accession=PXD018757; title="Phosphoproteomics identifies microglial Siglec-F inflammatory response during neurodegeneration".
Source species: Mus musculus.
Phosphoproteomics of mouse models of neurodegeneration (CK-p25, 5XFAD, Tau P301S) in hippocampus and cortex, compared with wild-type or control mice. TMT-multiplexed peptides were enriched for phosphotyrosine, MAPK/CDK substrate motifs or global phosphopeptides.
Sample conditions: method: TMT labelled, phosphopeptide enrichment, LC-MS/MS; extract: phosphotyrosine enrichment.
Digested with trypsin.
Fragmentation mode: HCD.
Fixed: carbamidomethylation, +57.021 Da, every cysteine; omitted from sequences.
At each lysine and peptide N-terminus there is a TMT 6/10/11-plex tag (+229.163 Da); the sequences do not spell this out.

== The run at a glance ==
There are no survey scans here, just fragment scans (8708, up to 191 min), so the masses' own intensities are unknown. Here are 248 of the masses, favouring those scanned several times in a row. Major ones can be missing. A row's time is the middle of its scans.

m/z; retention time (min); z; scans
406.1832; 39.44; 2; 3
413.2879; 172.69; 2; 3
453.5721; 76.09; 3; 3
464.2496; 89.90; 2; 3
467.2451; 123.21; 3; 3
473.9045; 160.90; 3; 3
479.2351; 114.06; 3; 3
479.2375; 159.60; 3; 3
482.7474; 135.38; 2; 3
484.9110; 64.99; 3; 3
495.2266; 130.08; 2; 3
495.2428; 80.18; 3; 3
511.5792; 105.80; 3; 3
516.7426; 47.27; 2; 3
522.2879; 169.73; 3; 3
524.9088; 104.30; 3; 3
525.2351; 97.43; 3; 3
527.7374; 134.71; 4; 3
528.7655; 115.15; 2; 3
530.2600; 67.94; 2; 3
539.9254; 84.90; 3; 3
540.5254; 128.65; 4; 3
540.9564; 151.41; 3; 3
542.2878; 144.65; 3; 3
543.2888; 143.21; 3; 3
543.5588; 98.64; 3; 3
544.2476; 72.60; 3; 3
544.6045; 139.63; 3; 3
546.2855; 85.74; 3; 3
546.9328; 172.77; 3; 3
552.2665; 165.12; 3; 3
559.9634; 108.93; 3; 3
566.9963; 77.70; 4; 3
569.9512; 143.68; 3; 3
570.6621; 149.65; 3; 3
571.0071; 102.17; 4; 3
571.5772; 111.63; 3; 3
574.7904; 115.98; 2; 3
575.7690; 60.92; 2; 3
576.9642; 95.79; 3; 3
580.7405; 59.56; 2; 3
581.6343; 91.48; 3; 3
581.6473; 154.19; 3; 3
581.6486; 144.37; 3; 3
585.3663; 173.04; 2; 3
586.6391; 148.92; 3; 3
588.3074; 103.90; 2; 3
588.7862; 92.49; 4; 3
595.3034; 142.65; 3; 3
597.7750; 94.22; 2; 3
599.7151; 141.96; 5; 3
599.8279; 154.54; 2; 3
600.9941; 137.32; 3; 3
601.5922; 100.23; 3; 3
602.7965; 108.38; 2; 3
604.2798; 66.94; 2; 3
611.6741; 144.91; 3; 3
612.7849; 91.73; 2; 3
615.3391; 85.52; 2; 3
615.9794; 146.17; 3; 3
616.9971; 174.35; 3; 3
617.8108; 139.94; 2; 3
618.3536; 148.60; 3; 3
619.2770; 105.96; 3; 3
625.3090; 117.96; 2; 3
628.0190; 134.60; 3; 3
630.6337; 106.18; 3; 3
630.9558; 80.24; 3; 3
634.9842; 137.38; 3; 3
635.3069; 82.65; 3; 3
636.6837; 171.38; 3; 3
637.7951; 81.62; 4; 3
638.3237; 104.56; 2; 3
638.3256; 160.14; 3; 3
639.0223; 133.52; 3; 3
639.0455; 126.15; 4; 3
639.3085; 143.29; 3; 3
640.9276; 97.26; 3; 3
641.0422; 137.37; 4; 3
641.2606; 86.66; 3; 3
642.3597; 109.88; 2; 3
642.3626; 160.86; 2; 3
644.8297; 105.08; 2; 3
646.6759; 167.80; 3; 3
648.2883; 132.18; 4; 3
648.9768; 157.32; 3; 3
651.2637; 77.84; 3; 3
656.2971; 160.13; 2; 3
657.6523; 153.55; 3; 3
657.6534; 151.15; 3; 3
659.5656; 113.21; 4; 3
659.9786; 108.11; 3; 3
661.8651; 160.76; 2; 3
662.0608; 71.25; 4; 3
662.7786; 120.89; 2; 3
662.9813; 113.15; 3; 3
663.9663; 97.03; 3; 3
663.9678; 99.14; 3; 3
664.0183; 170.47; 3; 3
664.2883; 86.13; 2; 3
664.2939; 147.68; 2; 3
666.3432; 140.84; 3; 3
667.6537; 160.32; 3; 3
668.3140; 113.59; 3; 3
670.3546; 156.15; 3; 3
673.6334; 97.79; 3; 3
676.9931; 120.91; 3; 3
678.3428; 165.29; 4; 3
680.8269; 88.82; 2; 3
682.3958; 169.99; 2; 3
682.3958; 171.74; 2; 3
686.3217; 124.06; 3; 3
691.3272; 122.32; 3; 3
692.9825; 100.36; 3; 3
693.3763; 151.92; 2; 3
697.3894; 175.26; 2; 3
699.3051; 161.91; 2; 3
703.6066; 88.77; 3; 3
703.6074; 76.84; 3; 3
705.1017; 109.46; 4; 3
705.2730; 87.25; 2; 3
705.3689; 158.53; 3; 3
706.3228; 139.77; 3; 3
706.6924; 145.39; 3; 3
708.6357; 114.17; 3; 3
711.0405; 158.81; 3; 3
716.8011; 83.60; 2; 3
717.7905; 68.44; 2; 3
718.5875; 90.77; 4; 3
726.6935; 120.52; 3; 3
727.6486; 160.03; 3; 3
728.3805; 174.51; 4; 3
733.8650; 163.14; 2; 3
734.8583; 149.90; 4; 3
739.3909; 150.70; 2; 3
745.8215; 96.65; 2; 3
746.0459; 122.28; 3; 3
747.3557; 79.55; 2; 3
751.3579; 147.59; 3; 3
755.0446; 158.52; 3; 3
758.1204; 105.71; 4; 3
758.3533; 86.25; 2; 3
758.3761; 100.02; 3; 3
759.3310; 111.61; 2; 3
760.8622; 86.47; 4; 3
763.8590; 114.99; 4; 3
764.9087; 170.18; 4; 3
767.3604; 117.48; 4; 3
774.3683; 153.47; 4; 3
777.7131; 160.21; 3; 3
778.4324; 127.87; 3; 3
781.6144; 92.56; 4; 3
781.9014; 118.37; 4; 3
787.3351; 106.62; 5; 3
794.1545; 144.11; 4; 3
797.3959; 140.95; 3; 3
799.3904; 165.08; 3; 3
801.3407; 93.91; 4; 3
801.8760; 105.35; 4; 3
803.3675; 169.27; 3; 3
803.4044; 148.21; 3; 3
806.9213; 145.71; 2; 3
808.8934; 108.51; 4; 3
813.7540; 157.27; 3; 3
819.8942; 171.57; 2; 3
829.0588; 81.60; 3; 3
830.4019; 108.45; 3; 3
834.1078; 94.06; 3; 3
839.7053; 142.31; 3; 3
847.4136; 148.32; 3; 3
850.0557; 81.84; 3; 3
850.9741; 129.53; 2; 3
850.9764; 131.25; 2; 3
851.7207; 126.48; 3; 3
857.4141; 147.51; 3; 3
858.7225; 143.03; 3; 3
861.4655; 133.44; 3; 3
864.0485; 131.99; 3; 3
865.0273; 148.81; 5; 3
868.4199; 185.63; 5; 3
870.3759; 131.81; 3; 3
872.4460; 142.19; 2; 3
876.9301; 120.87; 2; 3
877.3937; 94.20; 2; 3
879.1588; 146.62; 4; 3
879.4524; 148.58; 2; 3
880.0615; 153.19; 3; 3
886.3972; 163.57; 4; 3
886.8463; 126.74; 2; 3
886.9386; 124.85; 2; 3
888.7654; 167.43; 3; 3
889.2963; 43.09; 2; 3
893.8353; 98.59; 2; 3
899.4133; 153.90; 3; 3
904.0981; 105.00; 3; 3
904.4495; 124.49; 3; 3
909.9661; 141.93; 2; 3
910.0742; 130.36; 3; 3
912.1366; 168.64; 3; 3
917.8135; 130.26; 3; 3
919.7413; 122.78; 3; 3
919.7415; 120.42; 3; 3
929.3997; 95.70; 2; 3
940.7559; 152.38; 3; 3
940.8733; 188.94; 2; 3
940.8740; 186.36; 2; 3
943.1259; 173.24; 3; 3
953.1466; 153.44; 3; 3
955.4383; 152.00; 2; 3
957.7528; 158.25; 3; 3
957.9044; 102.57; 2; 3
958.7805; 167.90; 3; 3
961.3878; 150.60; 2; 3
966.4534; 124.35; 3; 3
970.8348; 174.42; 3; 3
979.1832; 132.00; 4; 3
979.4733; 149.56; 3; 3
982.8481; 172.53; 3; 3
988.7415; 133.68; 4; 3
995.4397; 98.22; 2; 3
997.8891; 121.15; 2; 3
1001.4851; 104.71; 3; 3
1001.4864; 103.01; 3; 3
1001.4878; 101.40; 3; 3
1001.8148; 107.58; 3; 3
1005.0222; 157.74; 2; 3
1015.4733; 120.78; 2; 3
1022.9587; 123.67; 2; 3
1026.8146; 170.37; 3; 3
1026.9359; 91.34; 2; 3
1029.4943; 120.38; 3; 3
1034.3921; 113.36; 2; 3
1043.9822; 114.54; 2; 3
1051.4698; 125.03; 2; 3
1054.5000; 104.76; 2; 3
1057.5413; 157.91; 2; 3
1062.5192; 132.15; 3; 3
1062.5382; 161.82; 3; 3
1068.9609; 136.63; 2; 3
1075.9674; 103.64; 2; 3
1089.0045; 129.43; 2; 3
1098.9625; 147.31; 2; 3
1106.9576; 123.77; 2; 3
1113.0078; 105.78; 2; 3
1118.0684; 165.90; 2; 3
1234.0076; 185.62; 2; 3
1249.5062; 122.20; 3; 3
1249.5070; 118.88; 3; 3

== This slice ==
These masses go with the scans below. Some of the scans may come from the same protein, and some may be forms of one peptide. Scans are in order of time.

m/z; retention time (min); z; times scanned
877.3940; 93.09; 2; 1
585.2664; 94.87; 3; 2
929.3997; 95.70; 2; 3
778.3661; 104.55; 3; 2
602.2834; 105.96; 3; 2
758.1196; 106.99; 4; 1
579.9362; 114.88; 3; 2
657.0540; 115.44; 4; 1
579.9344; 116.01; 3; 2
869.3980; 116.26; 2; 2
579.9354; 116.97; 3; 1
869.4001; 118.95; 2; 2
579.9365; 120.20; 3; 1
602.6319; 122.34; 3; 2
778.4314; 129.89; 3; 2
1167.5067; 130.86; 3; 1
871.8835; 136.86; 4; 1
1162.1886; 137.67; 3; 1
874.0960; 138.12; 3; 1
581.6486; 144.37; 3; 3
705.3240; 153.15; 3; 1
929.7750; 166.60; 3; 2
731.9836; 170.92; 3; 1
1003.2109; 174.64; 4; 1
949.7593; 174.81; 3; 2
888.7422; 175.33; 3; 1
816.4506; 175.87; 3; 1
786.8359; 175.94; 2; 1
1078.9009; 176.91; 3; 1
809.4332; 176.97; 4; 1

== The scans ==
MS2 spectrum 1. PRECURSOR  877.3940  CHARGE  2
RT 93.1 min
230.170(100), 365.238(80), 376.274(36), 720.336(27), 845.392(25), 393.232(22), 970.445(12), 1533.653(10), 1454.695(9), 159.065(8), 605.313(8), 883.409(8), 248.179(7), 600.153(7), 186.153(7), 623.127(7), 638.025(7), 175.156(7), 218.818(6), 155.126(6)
Sequence: YM[Oxidation]EDSTYY[Phospho]K
Conf.: possible
Not ruled out: YM[Oxidation]EDSTY[Phospho]YK (possible)
Positional isomers that this scan does not fully resolve.
From: Focal adhesion kinase 1 (Ptk2, P34152)
Ions assigned, taking the likeliest candidate: y1 376.27, y4 883.41, y5 970.45, b1 393.23, b3-CH4SO 605.31, b4-CH4SO 720.34, a1 365.24, precursor-CH4SO²⁺ 845.39, tag ion 230.17

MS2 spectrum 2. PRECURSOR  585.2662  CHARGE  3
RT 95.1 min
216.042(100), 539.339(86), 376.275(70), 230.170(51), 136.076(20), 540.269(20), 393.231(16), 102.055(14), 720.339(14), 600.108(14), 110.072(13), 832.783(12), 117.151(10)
Sequence: YM[Oxidation]EDSTY[Phospho]YK
Conf.: likely
Not ruled out: YM[Oxidation]EDS[Phospho]TYYK (unlikely); YM[Oxidation]EDST[Phospho]YYK (unlikely)
Positional isomers that this scan does not fully resolve.
From: Focal adhesion kinase 1 (Ptk2, P34152)
Ions assigned, taking the likeliest candidate: y1 376.28, y2 539.34, b1 393.23, b2 540.27, b4-CH4SO 720.34, immonium E 102.06, immonium Y 136.08, immonium Y(ph) 216.04, tag ion 230.17

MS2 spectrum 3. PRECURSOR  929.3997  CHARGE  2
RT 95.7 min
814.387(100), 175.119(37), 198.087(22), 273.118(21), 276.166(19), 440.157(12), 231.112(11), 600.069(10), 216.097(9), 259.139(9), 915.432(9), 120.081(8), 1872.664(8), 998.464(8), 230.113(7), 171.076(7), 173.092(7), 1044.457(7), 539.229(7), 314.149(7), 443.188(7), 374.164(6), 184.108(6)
Sequence: no confident match

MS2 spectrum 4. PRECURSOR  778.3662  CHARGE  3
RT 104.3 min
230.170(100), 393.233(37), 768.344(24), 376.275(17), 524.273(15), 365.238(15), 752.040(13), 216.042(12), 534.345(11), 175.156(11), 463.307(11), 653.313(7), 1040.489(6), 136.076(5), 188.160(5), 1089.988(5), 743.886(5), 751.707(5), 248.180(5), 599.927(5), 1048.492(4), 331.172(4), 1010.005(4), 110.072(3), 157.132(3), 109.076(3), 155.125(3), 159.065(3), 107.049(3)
Sequence: YMEDSTY[Phospho]Y[Phospho]KASK
Conf.: possible
Not ruled out: YMEDS[Phospho]TY[Phospho]YKASK (unlikely); YMEDS[Phospho]TYY[Phospho]KASK (unlikely); YMEDST[Phospho]Y[Phospho]YKASK (unlikely)
Positional isomers that this scan does not fully resolve.
From: Focal adhesion kinase 1 (Ptk2, P34152)
Ions assigned, taking the likeliest candidate: y1 376.28, y2 463.31, y3 534.35, b1 393.23, b2 524.27, b3 653.31, b4 768.34, a1 365.24, immonium Y 136.08, immonium Y(ph) 216.04, tag ion 230.17

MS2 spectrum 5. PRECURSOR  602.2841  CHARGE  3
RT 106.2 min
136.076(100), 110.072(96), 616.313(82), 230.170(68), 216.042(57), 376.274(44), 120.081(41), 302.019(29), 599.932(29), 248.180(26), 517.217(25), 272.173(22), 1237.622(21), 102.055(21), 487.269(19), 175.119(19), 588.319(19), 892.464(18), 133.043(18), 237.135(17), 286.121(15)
Sequence: EQEYLCHVY[Phospho]VR
Conf.: possible
From: Synaptobrevin homolog YKT6 (Ykt6, Q9CQW1), if the peptide is right
Ions assigned: y1 175.12, y3 517.22, b2 487.27, b3 616.31, b5 892.46, a3 588.32, int(HV) 237.14, immonium E 102.06, immonium H 110.07, immonium C(cam) 133.04, immonium Y 136.08, immonium Y(ph) 216.04, tag ion 230.17

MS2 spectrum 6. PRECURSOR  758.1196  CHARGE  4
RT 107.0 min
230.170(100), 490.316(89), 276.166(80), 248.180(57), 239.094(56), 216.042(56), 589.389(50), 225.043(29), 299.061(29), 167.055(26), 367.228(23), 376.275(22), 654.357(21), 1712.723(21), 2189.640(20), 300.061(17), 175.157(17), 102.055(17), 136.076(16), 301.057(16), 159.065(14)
Sequence: unidentified

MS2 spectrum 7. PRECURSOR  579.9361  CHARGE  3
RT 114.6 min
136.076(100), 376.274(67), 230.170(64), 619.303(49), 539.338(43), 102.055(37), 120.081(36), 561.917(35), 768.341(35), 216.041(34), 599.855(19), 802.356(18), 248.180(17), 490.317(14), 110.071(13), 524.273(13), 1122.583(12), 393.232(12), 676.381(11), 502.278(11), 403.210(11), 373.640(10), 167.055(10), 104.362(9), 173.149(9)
Sequence: YMEDSTYY[Phospho]K
Conf.: possible
Not ruled out: YMEDSTY[Phospho]YK (possible); YMEDS[Phospho]TYYK (unlikely); YMEDST[Phospho]YYK (unlikely)
Positional isomers that this scan does not fully resolve.
From: Focal adhesion kinase 1 (Ptk2, P34152)
Ions assigned, taking the likeliest candidate: y1 376.27, y2 619.30, b1 393.23, b2 524.27, b4 768.34, immonium E 102.06, immonium Y 136.08, immonium Y(ph) 216.04, tag ion 230.17

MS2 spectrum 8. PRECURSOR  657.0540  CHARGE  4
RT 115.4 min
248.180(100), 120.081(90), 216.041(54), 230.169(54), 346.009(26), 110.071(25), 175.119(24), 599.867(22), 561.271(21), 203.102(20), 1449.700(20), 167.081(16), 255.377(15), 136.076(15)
Sequence: unidentified

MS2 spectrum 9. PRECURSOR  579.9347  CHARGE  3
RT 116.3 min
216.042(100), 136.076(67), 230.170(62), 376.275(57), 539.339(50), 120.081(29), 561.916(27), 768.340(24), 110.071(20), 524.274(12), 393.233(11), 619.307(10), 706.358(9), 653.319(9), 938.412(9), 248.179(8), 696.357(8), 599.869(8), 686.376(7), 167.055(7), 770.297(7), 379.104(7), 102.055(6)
Sequence: YMEDSTY[Phospho]YK
Conf.: possible
Not ruled out: YMEDS[Phospho]TYYK (unlikely); YMEDST[Phospho]YYK (unlikely); YMEDSTYY[Phospho]K (unlikely)
Positional isomers that this scan does not fully resolve.
From: Focal adhesion kinase 1 (Ptk2, P34152)
Ions assigned, taking the likeliest candidate: y1 376.28, y2 539.34, b1 393.23, b2 524.27, b3 653.32, b4 768.34, b6-H2O 938.41, immonium E 102.06, immonium Y 136.08, immonium Y(ph) 216.04, tag ion 230.17

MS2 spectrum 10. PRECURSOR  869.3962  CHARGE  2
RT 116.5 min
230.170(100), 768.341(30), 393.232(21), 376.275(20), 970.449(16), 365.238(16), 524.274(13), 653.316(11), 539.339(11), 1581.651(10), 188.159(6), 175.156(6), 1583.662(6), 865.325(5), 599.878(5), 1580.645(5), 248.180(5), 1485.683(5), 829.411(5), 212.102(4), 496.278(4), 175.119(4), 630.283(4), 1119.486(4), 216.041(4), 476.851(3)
Sequence: YMEDSTY[Phospho]YK
Conf.: likely
Not ruled out: YMEDSTYY[Phospho]K (unlikely)
Positional isomers that this scan does not fully resolve.
From: Focal adhesion kinase 1 (Ptk2, P34152)
Ions assigned, taking the likeliest candidate: y1 376.28, y2 539.34, y5 970.45, b1 393.23, b2 524.27, b3 653.32, b4 768.34, a1 365.24, a2 496.28, immonium Y(ph) 216.04, tag ion 230.17

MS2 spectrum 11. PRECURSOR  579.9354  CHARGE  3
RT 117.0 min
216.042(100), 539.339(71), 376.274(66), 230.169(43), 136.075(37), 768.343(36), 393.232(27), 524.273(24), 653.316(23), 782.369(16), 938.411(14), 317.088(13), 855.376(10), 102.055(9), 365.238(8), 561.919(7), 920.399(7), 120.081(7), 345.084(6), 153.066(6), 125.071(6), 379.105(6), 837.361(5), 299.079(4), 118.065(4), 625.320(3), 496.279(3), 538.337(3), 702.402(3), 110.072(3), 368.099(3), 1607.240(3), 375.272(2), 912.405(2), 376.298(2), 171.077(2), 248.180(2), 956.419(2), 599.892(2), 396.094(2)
Sequence: YMEDSTY[Phospho]YK
Conf.: confident
From: Focal adhesion kinase 1 (Ptk2, P34152)
Ions assigned: y1 376.27, y2 539.34, y3 782.37, b1 393.23, b2 524.27, b3 653.32, b4 768.34, b5 855.38, b6 956.42, b5-H2O 837.36, b6-H2O 938.41, a1 365.24, a2 496.28, a3 625.32, int(TY[Phospho]-CO) 317.09, int(TY[Phospho]) 345.08, immonium E 102.06, immonium Y 136.08, immonium Y(ph) 216.04, tag ion 230.17

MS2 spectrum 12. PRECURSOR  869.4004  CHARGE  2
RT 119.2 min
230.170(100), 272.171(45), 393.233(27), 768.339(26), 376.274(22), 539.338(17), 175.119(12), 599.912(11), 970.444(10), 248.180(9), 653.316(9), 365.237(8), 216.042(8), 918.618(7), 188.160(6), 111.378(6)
Same neutral mass as scan 11, in a different charge state, but 2 min later. Recurring here: scan 11's b1, b3, b4, y1 and y2.
Sequence: YMEDSTY[Phospho]YK
Conf.: probable
Not ruled out: YMEDS[Phospho]TYYK (unlikely)
Positional isomers that this scan does not fully resolve.
From: Focal adhesion kinase 1 (Ptk2, P34152)
Ions assigned, taking the likeliest candidate: y1 376.27, y2 539.34, y5 970.44, b1 393.23, b3 653.32, b4 768.34, a1 365.24, immonium Y(ph) 216.04, tag ion 230.17

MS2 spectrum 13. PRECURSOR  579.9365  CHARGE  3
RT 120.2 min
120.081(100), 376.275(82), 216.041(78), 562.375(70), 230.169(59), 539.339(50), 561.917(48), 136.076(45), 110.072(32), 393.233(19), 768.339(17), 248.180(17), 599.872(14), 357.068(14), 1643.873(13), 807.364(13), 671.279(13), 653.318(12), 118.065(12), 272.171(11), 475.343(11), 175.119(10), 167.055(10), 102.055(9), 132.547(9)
The same neutral mass as scan 12, at another charge. The peaks in common include scan 12's b1, b3, b4, y1 and y2.
Sequence: YMEDSTY[Phospho]YK
Conf.: likely
Not ruled out: YMEDS[Phospho]TYYK (unlikely); YMEDST[Phospho]YYK (unlikely)
Positional isomers that this scan does not fully resolve.
From: Focal adhesion kinase 1 (Ptk2, P34152)
Ions assigned, taking the likeliest candidate: y1 376.28, y2 539.34, b1 393.23, b3 653.32, b4 768.34, immonium E 102.06, immonium Y 136.08, immonium Y(ph) 216.04, tag ion 230.17

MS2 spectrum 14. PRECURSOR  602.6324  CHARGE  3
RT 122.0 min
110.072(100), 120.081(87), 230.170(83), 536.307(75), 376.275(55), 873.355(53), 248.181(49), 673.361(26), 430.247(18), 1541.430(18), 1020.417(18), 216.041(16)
Sequence: AEY[Phospho]AEFLHCK
Conf.: confident
From: Dynamin-3 (Dnm3, Q8BZ98)
Ions assigned: y1 376.28, y2 536.31, y3 673.36, b2 430.25, b5 873.36, b6 1020.42, immonium H 110.07, immonium F 120.08, immonium Y(ph) 216.04, tag ion 230.17

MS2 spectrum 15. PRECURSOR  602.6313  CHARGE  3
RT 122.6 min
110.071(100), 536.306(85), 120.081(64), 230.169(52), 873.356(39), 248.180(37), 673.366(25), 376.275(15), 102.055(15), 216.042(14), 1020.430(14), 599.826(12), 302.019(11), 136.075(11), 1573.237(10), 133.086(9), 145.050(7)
Same precursor as scan 14. Recurring here: that scan's b5, b6, y1, y2 and y3.
Sequence: AEY[Phospho]AEFLHCK
Conf.: confident
From: Dynamin-3 (Dnm3, Q8BZ98)
Ions assigned: y1 376.28, y2 536.31, y3 673.37, b5 873.36, b6 1020.43, immonium E 102.06, immonium H 110.07, immonium F 120.08, immonium Y 136.08, immonium Y(ph) 216.04, tag ion 230.17

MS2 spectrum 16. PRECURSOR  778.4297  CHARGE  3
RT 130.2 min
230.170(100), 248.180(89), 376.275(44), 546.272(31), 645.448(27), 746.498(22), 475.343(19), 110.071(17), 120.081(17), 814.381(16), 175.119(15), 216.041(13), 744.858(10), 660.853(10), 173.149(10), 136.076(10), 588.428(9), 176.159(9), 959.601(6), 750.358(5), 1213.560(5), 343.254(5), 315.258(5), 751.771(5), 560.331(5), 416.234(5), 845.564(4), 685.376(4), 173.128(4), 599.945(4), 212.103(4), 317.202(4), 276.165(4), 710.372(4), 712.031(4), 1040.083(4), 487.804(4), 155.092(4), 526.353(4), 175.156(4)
Sequence: SNDKVY[Phospho]ENVTGLVK
Conf.: confident
From: Focal adhesion kinase 1 (Ptk2, P34152)
Ions assigned: y1 376.28, y2 475.34, y3 588.43, y4 645.45, y5 746.50, y6 845.56, y7 959.60, b1 317.20, b3 546.27, b8²⁺ 744.86, immonium Y 136.08, immonium Y(ph) 216.04, tag ion 230.17

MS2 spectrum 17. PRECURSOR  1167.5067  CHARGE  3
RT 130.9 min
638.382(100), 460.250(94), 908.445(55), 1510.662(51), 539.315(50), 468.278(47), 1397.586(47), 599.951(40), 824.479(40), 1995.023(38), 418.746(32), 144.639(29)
Sequence: THAVSVSETDDY[Phospho]AEIIDEEDTYTM[Oxidation]PSTR
Conf.: unlikely
Not ruled out: THAVSVSETDDYAEIIDEEDTY[Phospho]TM[Oxidation]PSTR (unlikely); THAVSVS[Phospho]ETDDYAEIIDEEDTYTM[Oxidation]PSTR (unlikely)
Positional isomers that this scan does not fully resolve.
From: Focal adhesion kinase 1 (Ptk2, P34152), if the peptide is right
Ions assigned, taking the likeliest candidate: y4 460.25, b2 468.28, b3 539.32, b4 638.38, b6 824.48, y8-CH4SO 908.45

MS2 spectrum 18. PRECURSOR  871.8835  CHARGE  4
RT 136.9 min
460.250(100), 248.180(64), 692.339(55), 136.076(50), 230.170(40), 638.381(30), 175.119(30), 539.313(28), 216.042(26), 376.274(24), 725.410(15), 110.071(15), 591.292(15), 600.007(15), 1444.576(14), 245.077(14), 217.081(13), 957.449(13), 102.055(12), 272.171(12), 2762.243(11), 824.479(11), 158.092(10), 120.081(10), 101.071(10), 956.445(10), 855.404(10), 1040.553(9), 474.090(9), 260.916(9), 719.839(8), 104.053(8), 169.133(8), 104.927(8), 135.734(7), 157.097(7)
Sequence: THAVSVSETDDY[Phospho]AEIIDEEDTYTMPSTR
Conf.: possible
Not ruled out: THAVSVSET[Phospho]DDYAEIIDEEDTYTMPSTR (unlikely)
Positional isomers that this scan does not fully resolve.
From: Focal adhesion kinase 1 (Ptk2, P34152)
Ions assigned, taking the likeliest candidate: y1 175.12, y4 460.25, y5 591.29, y6 692.34, y7 855.40, y8 956.45, y12 1444.58, b3 539.31, b4 638.38, b5 725.41, b6 824.48, b8 1040.55, y1-NH3 158.09, int(SE) 217.08, int(DE) 245.08, int(DDY[Phospho]) 474.09, immonium E 102.06, immonium M 104.05, immonium H 110.07, immonium Y 136.08, immonium Y(ph) 216.04, tag ion 230.17

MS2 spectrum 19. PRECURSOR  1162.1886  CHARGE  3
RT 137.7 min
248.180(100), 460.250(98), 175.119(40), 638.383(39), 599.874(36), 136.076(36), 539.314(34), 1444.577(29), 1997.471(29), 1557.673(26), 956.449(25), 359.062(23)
Sequence: THAVSVSETDDY[Phospho]AEIIDEEDTYTMPSTR
Conf.: possible
Not ruled out: THAVSVS[Phospho]ETDDYAEIIDEEDTYTMPSTR (unlikely); THAVS[Phospho]VSETDDYAEIIDEEDTYTMPSTR (unlikely); THAVSVSET[Phospho]DDYAEIIDEEDTYTMPSTR (unlikely)
Positional isomers that this scan does not fully resolve.
From: Focal adhesion kinase 1 (Ptk2, P34152)
Ions assigned, taking the likeliest candidate: y1 175.12, y4 460.25, y8 956.45, y12 1444.58, y13 1557.67, b3 539.31, b4 638.38, int(DY[Phospho]) 359.06, immonium Y 136.08

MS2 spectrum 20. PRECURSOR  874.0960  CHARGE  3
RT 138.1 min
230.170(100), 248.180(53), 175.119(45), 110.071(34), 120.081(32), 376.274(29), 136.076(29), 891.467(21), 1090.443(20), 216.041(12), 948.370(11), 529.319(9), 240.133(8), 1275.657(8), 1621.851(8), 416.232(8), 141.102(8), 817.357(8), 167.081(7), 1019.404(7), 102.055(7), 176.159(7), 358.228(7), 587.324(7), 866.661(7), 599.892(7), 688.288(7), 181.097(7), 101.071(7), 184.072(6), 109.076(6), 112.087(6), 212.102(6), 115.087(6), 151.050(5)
Sequence: QY[Phospho]SMEAAPAAPFRPSQGFLSR
Conf.: probable
From: Ras/Rap GTPase-activating protein SynGAP (Syngap1, F6SEU4)
Ions assigned: y1 175.12, y8 891.47, b1 358.23, b3 688.29, b5 948.37, b6 1019.40, b7 1090.44, int(AAP) 240.13, immonium Q 101.07, immonium E 102.06, immonium R-NH3 112.09, immonium F 120.08, immonium Y 136.08, immonium Y(ph) 216.04, tag ion 230.17

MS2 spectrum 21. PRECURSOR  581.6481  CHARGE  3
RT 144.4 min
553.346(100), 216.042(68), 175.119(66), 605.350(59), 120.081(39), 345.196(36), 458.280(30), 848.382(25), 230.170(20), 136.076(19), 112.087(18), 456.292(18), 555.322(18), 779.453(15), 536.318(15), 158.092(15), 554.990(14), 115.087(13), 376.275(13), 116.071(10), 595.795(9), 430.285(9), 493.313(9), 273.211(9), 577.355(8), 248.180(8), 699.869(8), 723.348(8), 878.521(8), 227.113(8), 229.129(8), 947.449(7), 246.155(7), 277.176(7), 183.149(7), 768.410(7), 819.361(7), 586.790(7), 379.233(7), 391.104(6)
Sequence: DLFY[Phospho]VSRPPLAR
Conf.: confident
From: Ras/Rap GTPase-activating protein SynGAP (Syngap1, F6SEU4)
Ions assigned: y1 175.12, y2 246.16, y4 456.29, y5 553.35, y5²⁺ 277.18, y11²⁺ 699.87, b1 345.20, b2 458.28, b3 605.35, b4 848.38, b5 947.45, b7²⁺ 595.80, y1-NH3 158.09, y2-NH3 229.13, y5-NH3 536.32, y7-NH3 779.45, y8-NH3 878.52, b7-H2O²⁺ 586.79, a2 430.29, a3 577.36, int(PPLA) 379.23, int(FY[Phospho]) 391.10, immonium R-NH3 112.09, immonium F 120.08, immonium Y 136.08, immonium Y(ph) 216.04, tag ion 230.17

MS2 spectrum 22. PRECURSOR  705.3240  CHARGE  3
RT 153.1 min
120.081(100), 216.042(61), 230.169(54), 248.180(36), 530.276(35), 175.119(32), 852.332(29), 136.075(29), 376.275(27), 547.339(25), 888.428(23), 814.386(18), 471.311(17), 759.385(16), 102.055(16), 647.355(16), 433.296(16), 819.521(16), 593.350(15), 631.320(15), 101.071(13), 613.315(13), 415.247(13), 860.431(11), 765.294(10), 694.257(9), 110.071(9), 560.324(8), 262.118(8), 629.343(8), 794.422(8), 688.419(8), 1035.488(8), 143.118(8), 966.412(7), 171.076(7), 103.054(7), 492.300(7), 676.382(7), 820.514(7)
Sequence: ANDTQEFNLSAY[Phospho]FER
Conf.: confident
From: Dual specificity protein phosphatase 3 (Dusp3, Q9D7X3)
Ions assigned: y1 175.12, y4 694.26, y5 765.29, y6 852.33, b2 415.25, b3 530.28, b4 631.32, b5 759.39, b6 888.43, b7 1035.49, b4-H2O 613.32, a6 860.43, int(FN) 262.12, immonium Q 101.07, immonium E 102.06, immonium F 120.08, immonium Y 136.08, immonium Y(ph) 216.04, tag ion 230.17

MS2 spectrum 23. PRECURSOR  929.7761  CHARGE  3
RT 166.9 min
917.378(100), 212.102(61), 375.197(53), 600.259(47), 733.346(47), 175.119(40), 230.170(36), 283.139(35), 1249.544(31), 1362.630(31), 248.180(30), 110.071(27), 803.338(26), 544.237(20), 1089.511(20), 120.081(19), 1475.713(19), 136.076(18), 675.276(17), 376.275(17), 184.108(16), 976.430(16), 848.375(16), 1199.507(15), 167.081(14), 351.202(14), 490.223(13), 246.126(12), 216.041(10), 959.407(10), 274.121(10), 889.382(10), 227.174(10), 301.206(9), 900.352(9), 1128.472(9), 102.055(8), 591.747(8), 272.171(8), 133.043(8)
Sequence: AY[Phospho]MQNPNAIILCIQDGSVDAER
Conf.: confident
From: Dynamin-like GTPase OPA1, mitochondrial (Opa1, P58281)
Ions assigned: y1 175.12, y3 375.20, y4 490.22, y7 733.35, y8 848.38, y9 976.43, y10 1089.51, y11 1249.54, y12 1362.63, y13 1475.71, b1 301.21, b2 544.24, b3 675.28, b4 803.34, b5 917.38, b7 1128.47, b8 1199.51, y9-NH3 959.41, b5-NH3 900.35, a5 889.38, int(NP-CO) 184.11, int(NP) 212.10, int(II) 227.17, int(LC-CO) 246.13, int(LC) 274.12, int(PNA) 283.14, immonium E 102.06, immonium C(cam) 133.04, immonium Y 136.08, immonium Y(ph) 216.04, tag ion 230.17

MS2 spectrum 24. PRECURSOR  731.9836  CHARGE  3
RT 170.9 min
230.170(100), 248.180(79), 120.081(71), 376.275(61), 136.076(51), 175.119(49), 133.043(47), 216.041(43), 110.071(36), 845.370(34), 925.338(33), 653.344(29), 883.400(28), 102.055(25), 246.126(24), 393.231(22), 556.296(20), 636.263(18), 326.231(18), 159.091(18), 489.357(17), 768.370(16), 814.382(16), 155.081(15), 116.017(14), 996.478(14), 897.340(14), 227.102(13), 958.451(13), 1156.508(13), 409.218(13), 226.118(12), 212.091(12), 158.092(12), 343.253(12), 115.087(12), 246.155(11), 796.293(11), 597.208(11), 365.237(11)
Sequence: YY[Phospho]CELCLDDMLYAR
Conf.: confident
From: Ras/Rap GTPase-activating protein SynGAP (Syngap1, F6SEU4)
Ions assigned: y1 175.12, y2 246.16, y3 409.22, y5 653.34, y6 768.37, y7 883.40, y8 996.48, y9 1156.51, b1 393.23, b2 636.26, b3 796.29, b4 925.34, y1-NH3 158.09, a1 365.24, a4 897.34, immonium E 102.06, immonium C(cam) 133.04, immonium Y 136.08, immonium Y(ph) 216.04, tag ion 230.17

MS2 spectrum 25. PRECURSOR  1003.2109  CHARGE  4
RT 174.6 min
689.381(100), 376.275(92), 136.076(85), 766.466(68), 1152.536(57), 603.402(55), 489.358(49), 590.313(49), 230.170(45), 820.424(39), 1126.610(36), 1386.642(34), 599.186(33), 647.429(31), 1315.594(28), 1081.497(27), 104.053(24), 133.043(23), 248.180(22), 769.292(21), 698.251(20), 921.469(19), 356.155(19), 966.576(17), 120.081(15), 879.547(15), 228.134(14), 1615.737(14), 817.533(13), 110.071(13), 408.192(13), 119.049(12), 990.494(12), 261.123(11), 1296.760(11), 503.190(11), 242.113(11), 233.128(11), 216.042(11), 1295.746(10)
Sequence: SSWVMTCAYAPSGNY[Phospho]VACGGLDNICSIYNLK
Conf.: possible
Not ruled out: SSWVMTCAYAPS[Phospho]GNYVACGGLDNICSIYNLK (possible)
Positional isomers that this scan does not fully resolve.
From: Guanine nucleotide-binding protein G(I)/G(S)/G(T) subunit beta-1 (Gnb1, P62874) (or a close relative)
Ions assigned, taking the likeliest candidate: y1 376.28, y2 489.36, y3 603.40, y4 766.47, y5 879.55, y6 966.58, y7 1126.61, b3 590.31, b4 689.38, b5 820.42, b6 921.47, b7 1081.50, b8 1152.54, b9 1315.59, b10 1386.64, int(NI) 228.13, int(PSG) 242.11, int(PSGN) 356.16, int(DNIC) 503.19, int(PSGNY[Phospho]) 599.19, int(PSGNY[Phospho]V) 698.25, immonium M 104.05, immonium C(cam) 133.04, immonium Y 136.08, immonium Y(ph) 216.04, tag ion 230.17

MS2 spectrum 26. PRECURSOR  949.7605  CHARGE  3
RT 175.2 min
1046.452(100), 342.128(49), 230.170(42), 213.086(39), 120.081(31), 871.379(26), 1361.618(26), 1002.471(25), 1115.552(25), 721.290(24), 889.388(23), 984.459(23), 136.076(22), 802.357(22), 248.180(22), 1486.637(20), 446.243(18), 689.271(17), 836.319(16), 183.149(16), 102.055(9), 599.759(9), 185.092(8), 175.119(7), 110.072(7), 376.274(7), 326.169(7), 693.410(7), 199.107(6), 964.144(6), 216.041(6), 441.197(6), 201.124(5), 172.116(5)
Sequence: TDY[Phospho]LSIIMDPDEVPLDEQCER
Conf.: confident
From: Vascular endothelial growth factor receptor 1 (Flt1, P35969)
Ions assigned: y1 175.12, y5 721.29, y6 836.32, y8 1046.45, y12 1486.64, b2 446.24, b3 689.27, b4 802.36, b5 889.39, b6 1002.47, b7 1115.55, b9 1361.62, b5-H2O 871.38, b6-H2O 984.46, int(DP-CO) 185.09, int(LS) 201.12, int(DP) 213.09, int(EVP) 326.17, int(PDE) 342.13, int(PDEV) 441.20, immonium E 102.06, immonium Y 136.08, immonium Y(ph) 216.04, tag ion 230.17

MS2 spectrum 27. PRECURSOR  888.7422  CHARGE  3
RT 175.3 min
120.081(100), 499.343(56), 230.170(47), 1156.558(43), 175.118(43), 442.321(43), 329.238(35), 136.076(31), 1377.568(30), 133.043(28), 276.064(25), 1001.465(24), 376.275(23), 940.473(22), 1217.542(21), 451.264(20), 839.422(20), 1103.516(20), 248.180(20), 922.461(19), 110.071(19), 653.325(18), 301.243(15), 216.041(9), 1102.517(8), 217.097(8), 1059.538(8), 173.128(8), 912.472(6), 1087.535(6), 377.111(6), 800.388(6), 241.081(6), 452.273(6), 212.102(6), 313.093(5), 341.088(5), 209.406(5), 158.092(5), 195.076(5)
Sequence: VLGPY[Phospho]TFSICDTSNFSDYIR
Conf.: confident
From: Ubiquitin-like modifier-activating enzyme 1 (Uba1, Q02053)
Ions assigned: y1 175.12, y3 451.26, y5 653.33, y6 800.39, y8 1001.47, y9 1102.52, y10 1217.54, y11 1377.57, b1 329.24, b2 442.32, b3 499.34, b5 839.42, b6 940.47, b7 1087.54, y1-NH3 158.09, b6-H2O 922.46, b8-H2O 1156.56, a1 301.24, a6 912.47, a7 1059.54, int(CD) 276.06, int(PY[Phospho]-CO) 313.09, int(PY[Phospho]) 341.09, int(CDT) 377.11, immonium F 120.08, immonium C(cam) 133.04, immonium Y 136.08, immonium Y(ph) 216.04, tag ion 230.17

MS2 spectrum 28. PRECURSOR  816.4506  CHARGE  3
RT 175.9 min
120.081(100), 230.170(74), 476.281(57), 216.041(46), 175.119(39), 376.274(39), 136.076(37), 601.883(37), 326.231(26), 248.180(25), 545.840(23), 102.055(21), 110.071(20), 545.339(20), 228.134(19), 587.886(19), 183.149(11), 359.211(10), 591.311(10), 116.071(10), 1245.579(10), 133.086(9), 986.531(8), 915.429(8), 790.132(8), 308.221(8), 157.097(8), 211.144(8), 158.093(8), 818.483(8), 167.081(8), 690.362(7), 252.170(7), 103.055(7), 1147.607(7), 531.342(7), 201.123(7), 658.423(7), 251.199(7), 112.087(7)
Sequence: EYKPLIIY[Phospho]NAIDSLTR
Conf.: probable
From: Guanine nucleotide-binding protein G(z) subunit alpha (Gnaz, O70443)
Ions assigned: y1 175.12, y4 476.28, y5 591.31, y10 1245.58, b1 359.21, b5²⁺ 545.34, b6²⁺ 601.88, b7²⁺ 658.42, b12²⁺ 986.53, y1-NH3 158.09, immonium E 102.06, immonium R-NH3 112.09, immonium Y 136.08, immonium Y(ph) 216.04, tag ion 230.17, b5²⁺+i 545.84

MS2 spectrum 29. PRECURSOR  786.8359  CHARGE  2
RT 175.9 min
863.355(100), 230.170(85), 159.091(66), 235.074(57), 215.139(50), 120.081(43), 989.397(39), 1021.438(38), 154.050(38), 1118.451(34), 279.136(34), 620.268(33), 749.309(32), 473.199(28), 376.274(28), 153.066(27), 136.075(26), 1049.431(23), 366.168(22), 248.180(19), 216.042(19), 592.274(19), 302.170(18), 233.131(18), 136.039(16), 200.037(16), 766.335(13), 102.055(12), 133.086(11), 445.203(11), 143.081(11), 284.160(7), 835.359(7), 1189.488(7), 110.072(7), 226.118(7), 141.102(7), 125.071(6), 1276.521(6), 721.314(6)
Sequence: Y[Phospho]FENWSASM[Oxidation]I
Conf.: confident
From: Cytochrome c oxidase subunit 2 (Mtco2, P00405)
Ions assigned: y2 279.14, y3 366.17, b1 473.20, b2 620.27, b3 749.31, b4 863.36, b5 1049.43, y2-CH4SO 215.14, y3-CH4SO 302.17, b6-H2O 1118.45, b7-H2O 1189.49, b8-H2O 1276.52, a1 445.20, a2 592.27, a3 721.31, a4 835.36, a5 1021.44, int(SM[Oxidation]) 235.07, immonium E 102.06, immonium F 120.08, immonium Y 136.08, immonium W 159.09, immonium Y(ph) 216.04, tag ion 230.17

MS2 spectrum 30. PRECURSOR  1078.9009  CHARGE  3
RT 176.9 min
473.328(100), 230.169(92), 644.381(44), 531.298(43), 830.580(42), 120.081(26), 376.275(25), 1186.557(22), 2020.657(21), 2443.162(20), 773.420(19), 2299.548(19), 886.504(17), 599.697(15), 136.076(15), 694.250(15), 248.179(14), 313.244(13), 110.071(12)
Sequence: ETAIELGY[Phospho]LTAEQFDEWVKPK
Conf.: probable
From: Fumarate hydratase, mitochondrial (Fh, P97807)
Ions assigned: y1 376.28, y2 473.33, y3 830.58, b3 531.30, b4 644.38, b5 773.42, b6 886.50, b8 1186.56, immonium F 120.08, immonium Y 136.08, tag ion 230.17

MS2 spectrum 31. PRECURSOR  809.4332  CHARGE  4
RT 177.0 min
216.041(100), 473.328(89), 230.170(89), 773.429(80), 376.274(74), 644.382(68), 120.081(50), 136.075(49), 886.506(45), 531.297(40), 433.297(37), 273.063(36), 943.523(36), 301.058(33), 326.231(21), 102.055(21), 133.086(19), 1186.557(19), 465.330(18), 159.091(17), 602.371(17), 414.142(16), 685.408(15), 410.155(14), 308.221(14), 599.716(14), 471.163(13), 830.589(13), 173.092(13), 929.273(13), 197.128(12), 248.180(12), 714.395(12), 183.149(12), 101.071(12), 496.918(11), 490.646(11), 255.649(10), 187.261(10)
Same neutral mass as scan 30, in a different charge state and at about the same time. Shared peaks include scan 30's b3, b4, b5, b6, b8, y1, y2 and y3.
Sequence: ETAIELGY[Phospho]LTAEQFDEWVKPK
Conf.: probable
From: Fumarate hydratase, mitochondrial (Fh, P97807)
Ions assigned: y1 376.27, y2 473.33, y3 830.59, y4²⁺ 465.33, b3 531.30, b4 644.38, b5 773.43, b6 886.51, b7 943.52, b8 1186.56, int(TA) 173.09, int(GY[Phospho]-CO) 273.06, int(GY[Phospho]) 301.06, int(LGY[Phospho]) 414.14, immonium Q 101.07, immonium E 102.06, immonium F 120.08, immonium Y 136.08, immonium W 159.09, immonium Y(ph) 216.04, tag ion 230.17

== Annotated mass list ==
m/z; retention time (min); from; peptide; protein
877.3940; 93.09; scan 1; YM[Oxidation]EDSTYY[Phospho]K (site uncertain); Ptk2
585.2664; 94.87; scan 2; YM[Oxidation]EDSTY[Phospho]YK (site uncertain); Ptk2
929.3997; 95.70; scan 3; unknown; -
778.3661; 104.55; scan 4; YMEDSTY[Phospho]Y[Phospho]KASK (site uncertain); Ptk2
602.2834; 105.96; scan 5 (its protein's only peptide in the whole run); EQEYLCHVY[Phospho]VR (uncertain); Ykt6, if the peptide is right (rests on one peptide)
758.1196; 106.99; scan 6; unknown; -
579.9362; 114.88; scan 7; YMEDSTYY[Phospho]K (site uncertain); Ptk2
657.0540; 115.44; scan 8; unknown; -
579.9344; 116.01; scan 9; YMEDSTY[Phospho]YK (site uncertain); Ptk2
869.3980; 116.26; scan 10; YMEDSTY[Phospho]YK (site uncertain); Ptk2
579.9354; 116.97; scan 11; YMEDSTY[Phospho]YK; Ptk2
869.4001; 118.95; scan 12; YMEDSTY[Phospho]YK (site uncertain); Ptk2
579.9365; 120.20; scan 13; YMEDSTY[Phospho]YK (site uncertain); Ptk2
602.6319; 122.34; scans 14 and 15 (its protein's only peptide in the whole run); AEY[Phospho]AEFLHCK; Dnm3 (rests on one peptide)
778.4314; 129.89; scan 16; SNDKVY[Phospho]ENVTGLVK; Ptk2
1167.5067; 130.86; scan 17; THAVSVSETDDY[Phospho]AEIIDEEDTYTM[Oxidation]PSTR (only a guess); Ptk2, if the peptide is right
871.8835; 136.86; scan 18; THAVSVSETDDY[Phospho]AEIIDEEDTYTMPSTR (site uncertain); Ptk2
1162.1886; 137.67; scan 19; THAVSVSETDDY[Phospho]AEIIDEEDTYTMPSTR (site uncertain); Ptk2
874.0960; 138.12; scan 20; QY[Phospho]SMEAAPAAPFRPSQGFLSR; Syngap1
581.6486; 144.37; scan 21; DLFY[Phospho]VSRPPLAR; Syngap1
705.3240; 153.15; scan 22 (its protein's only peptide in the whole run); ANDTQEFNLSAY[Phospho]FER; Dusp3 (rests on one peptide)
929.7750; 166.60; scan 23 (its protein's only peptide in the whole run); AY[Phospho]MQNPNAIILCIQDGSVDAER; Opa1 (rests on one peptide)
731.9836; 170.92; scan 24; YY[Phospho]CELCLDDMLYAR; Syngap1
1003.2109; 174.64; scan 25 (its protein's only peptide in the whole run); SSWVMTCAYAPSGNY[Phospho]VACGGLDNICSIYNLK (site uncertain); Gnb1 (or a close relative) (rests on one peptide)
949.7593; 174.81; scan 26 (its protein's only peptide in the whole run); TDY[Phospho]LSIIMDPDEVPLDEQCER; Flt1 (rests on one peptide)
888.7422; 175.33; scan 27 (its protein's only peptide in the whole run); VLGPY[Phospho]TFSICDTSNFSDYIR; Uba1 (rests on one peptide)
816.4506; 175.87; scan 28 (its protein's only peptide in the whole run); EYKPLIIY[Phospho]NAIDSLTR; Gnaz (rests on one peptide)
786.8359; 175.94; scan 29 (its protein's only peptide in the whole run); Y[Phospho]FENWSASM[Oxidation]I; Mtco2 (rests on one peptide)
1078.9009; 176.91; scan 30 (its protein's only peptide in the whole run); ETAIELGY[Phospho]LTAEQFDEWVKPK; Fh (rests on one peptide)
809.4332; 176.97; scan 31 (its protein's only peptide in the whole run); ETAIELGY[Phospho]LTAEQFDEWVKPK; Fh (rests on one peptide)

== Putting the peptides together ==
- Scans 1, 2, 4, 7, 9, 10, 11, 12, 13, 16, 18 and 19: 4 peptides of Focal adhesion kinase 1 (Ptk2, P34152). These scans cover residues 386-413, 570-581 and 920-933 of its 1052 residues. Scan 17 may belong here too.
- Scans 20, 21 and 24: 3 peptides of Ras/Rap GTPase-activating protein SynGAP (Syngap1, F6SEU4). These scans cover residues 115-135, 280-293 and 804-815 of its 1340 residues.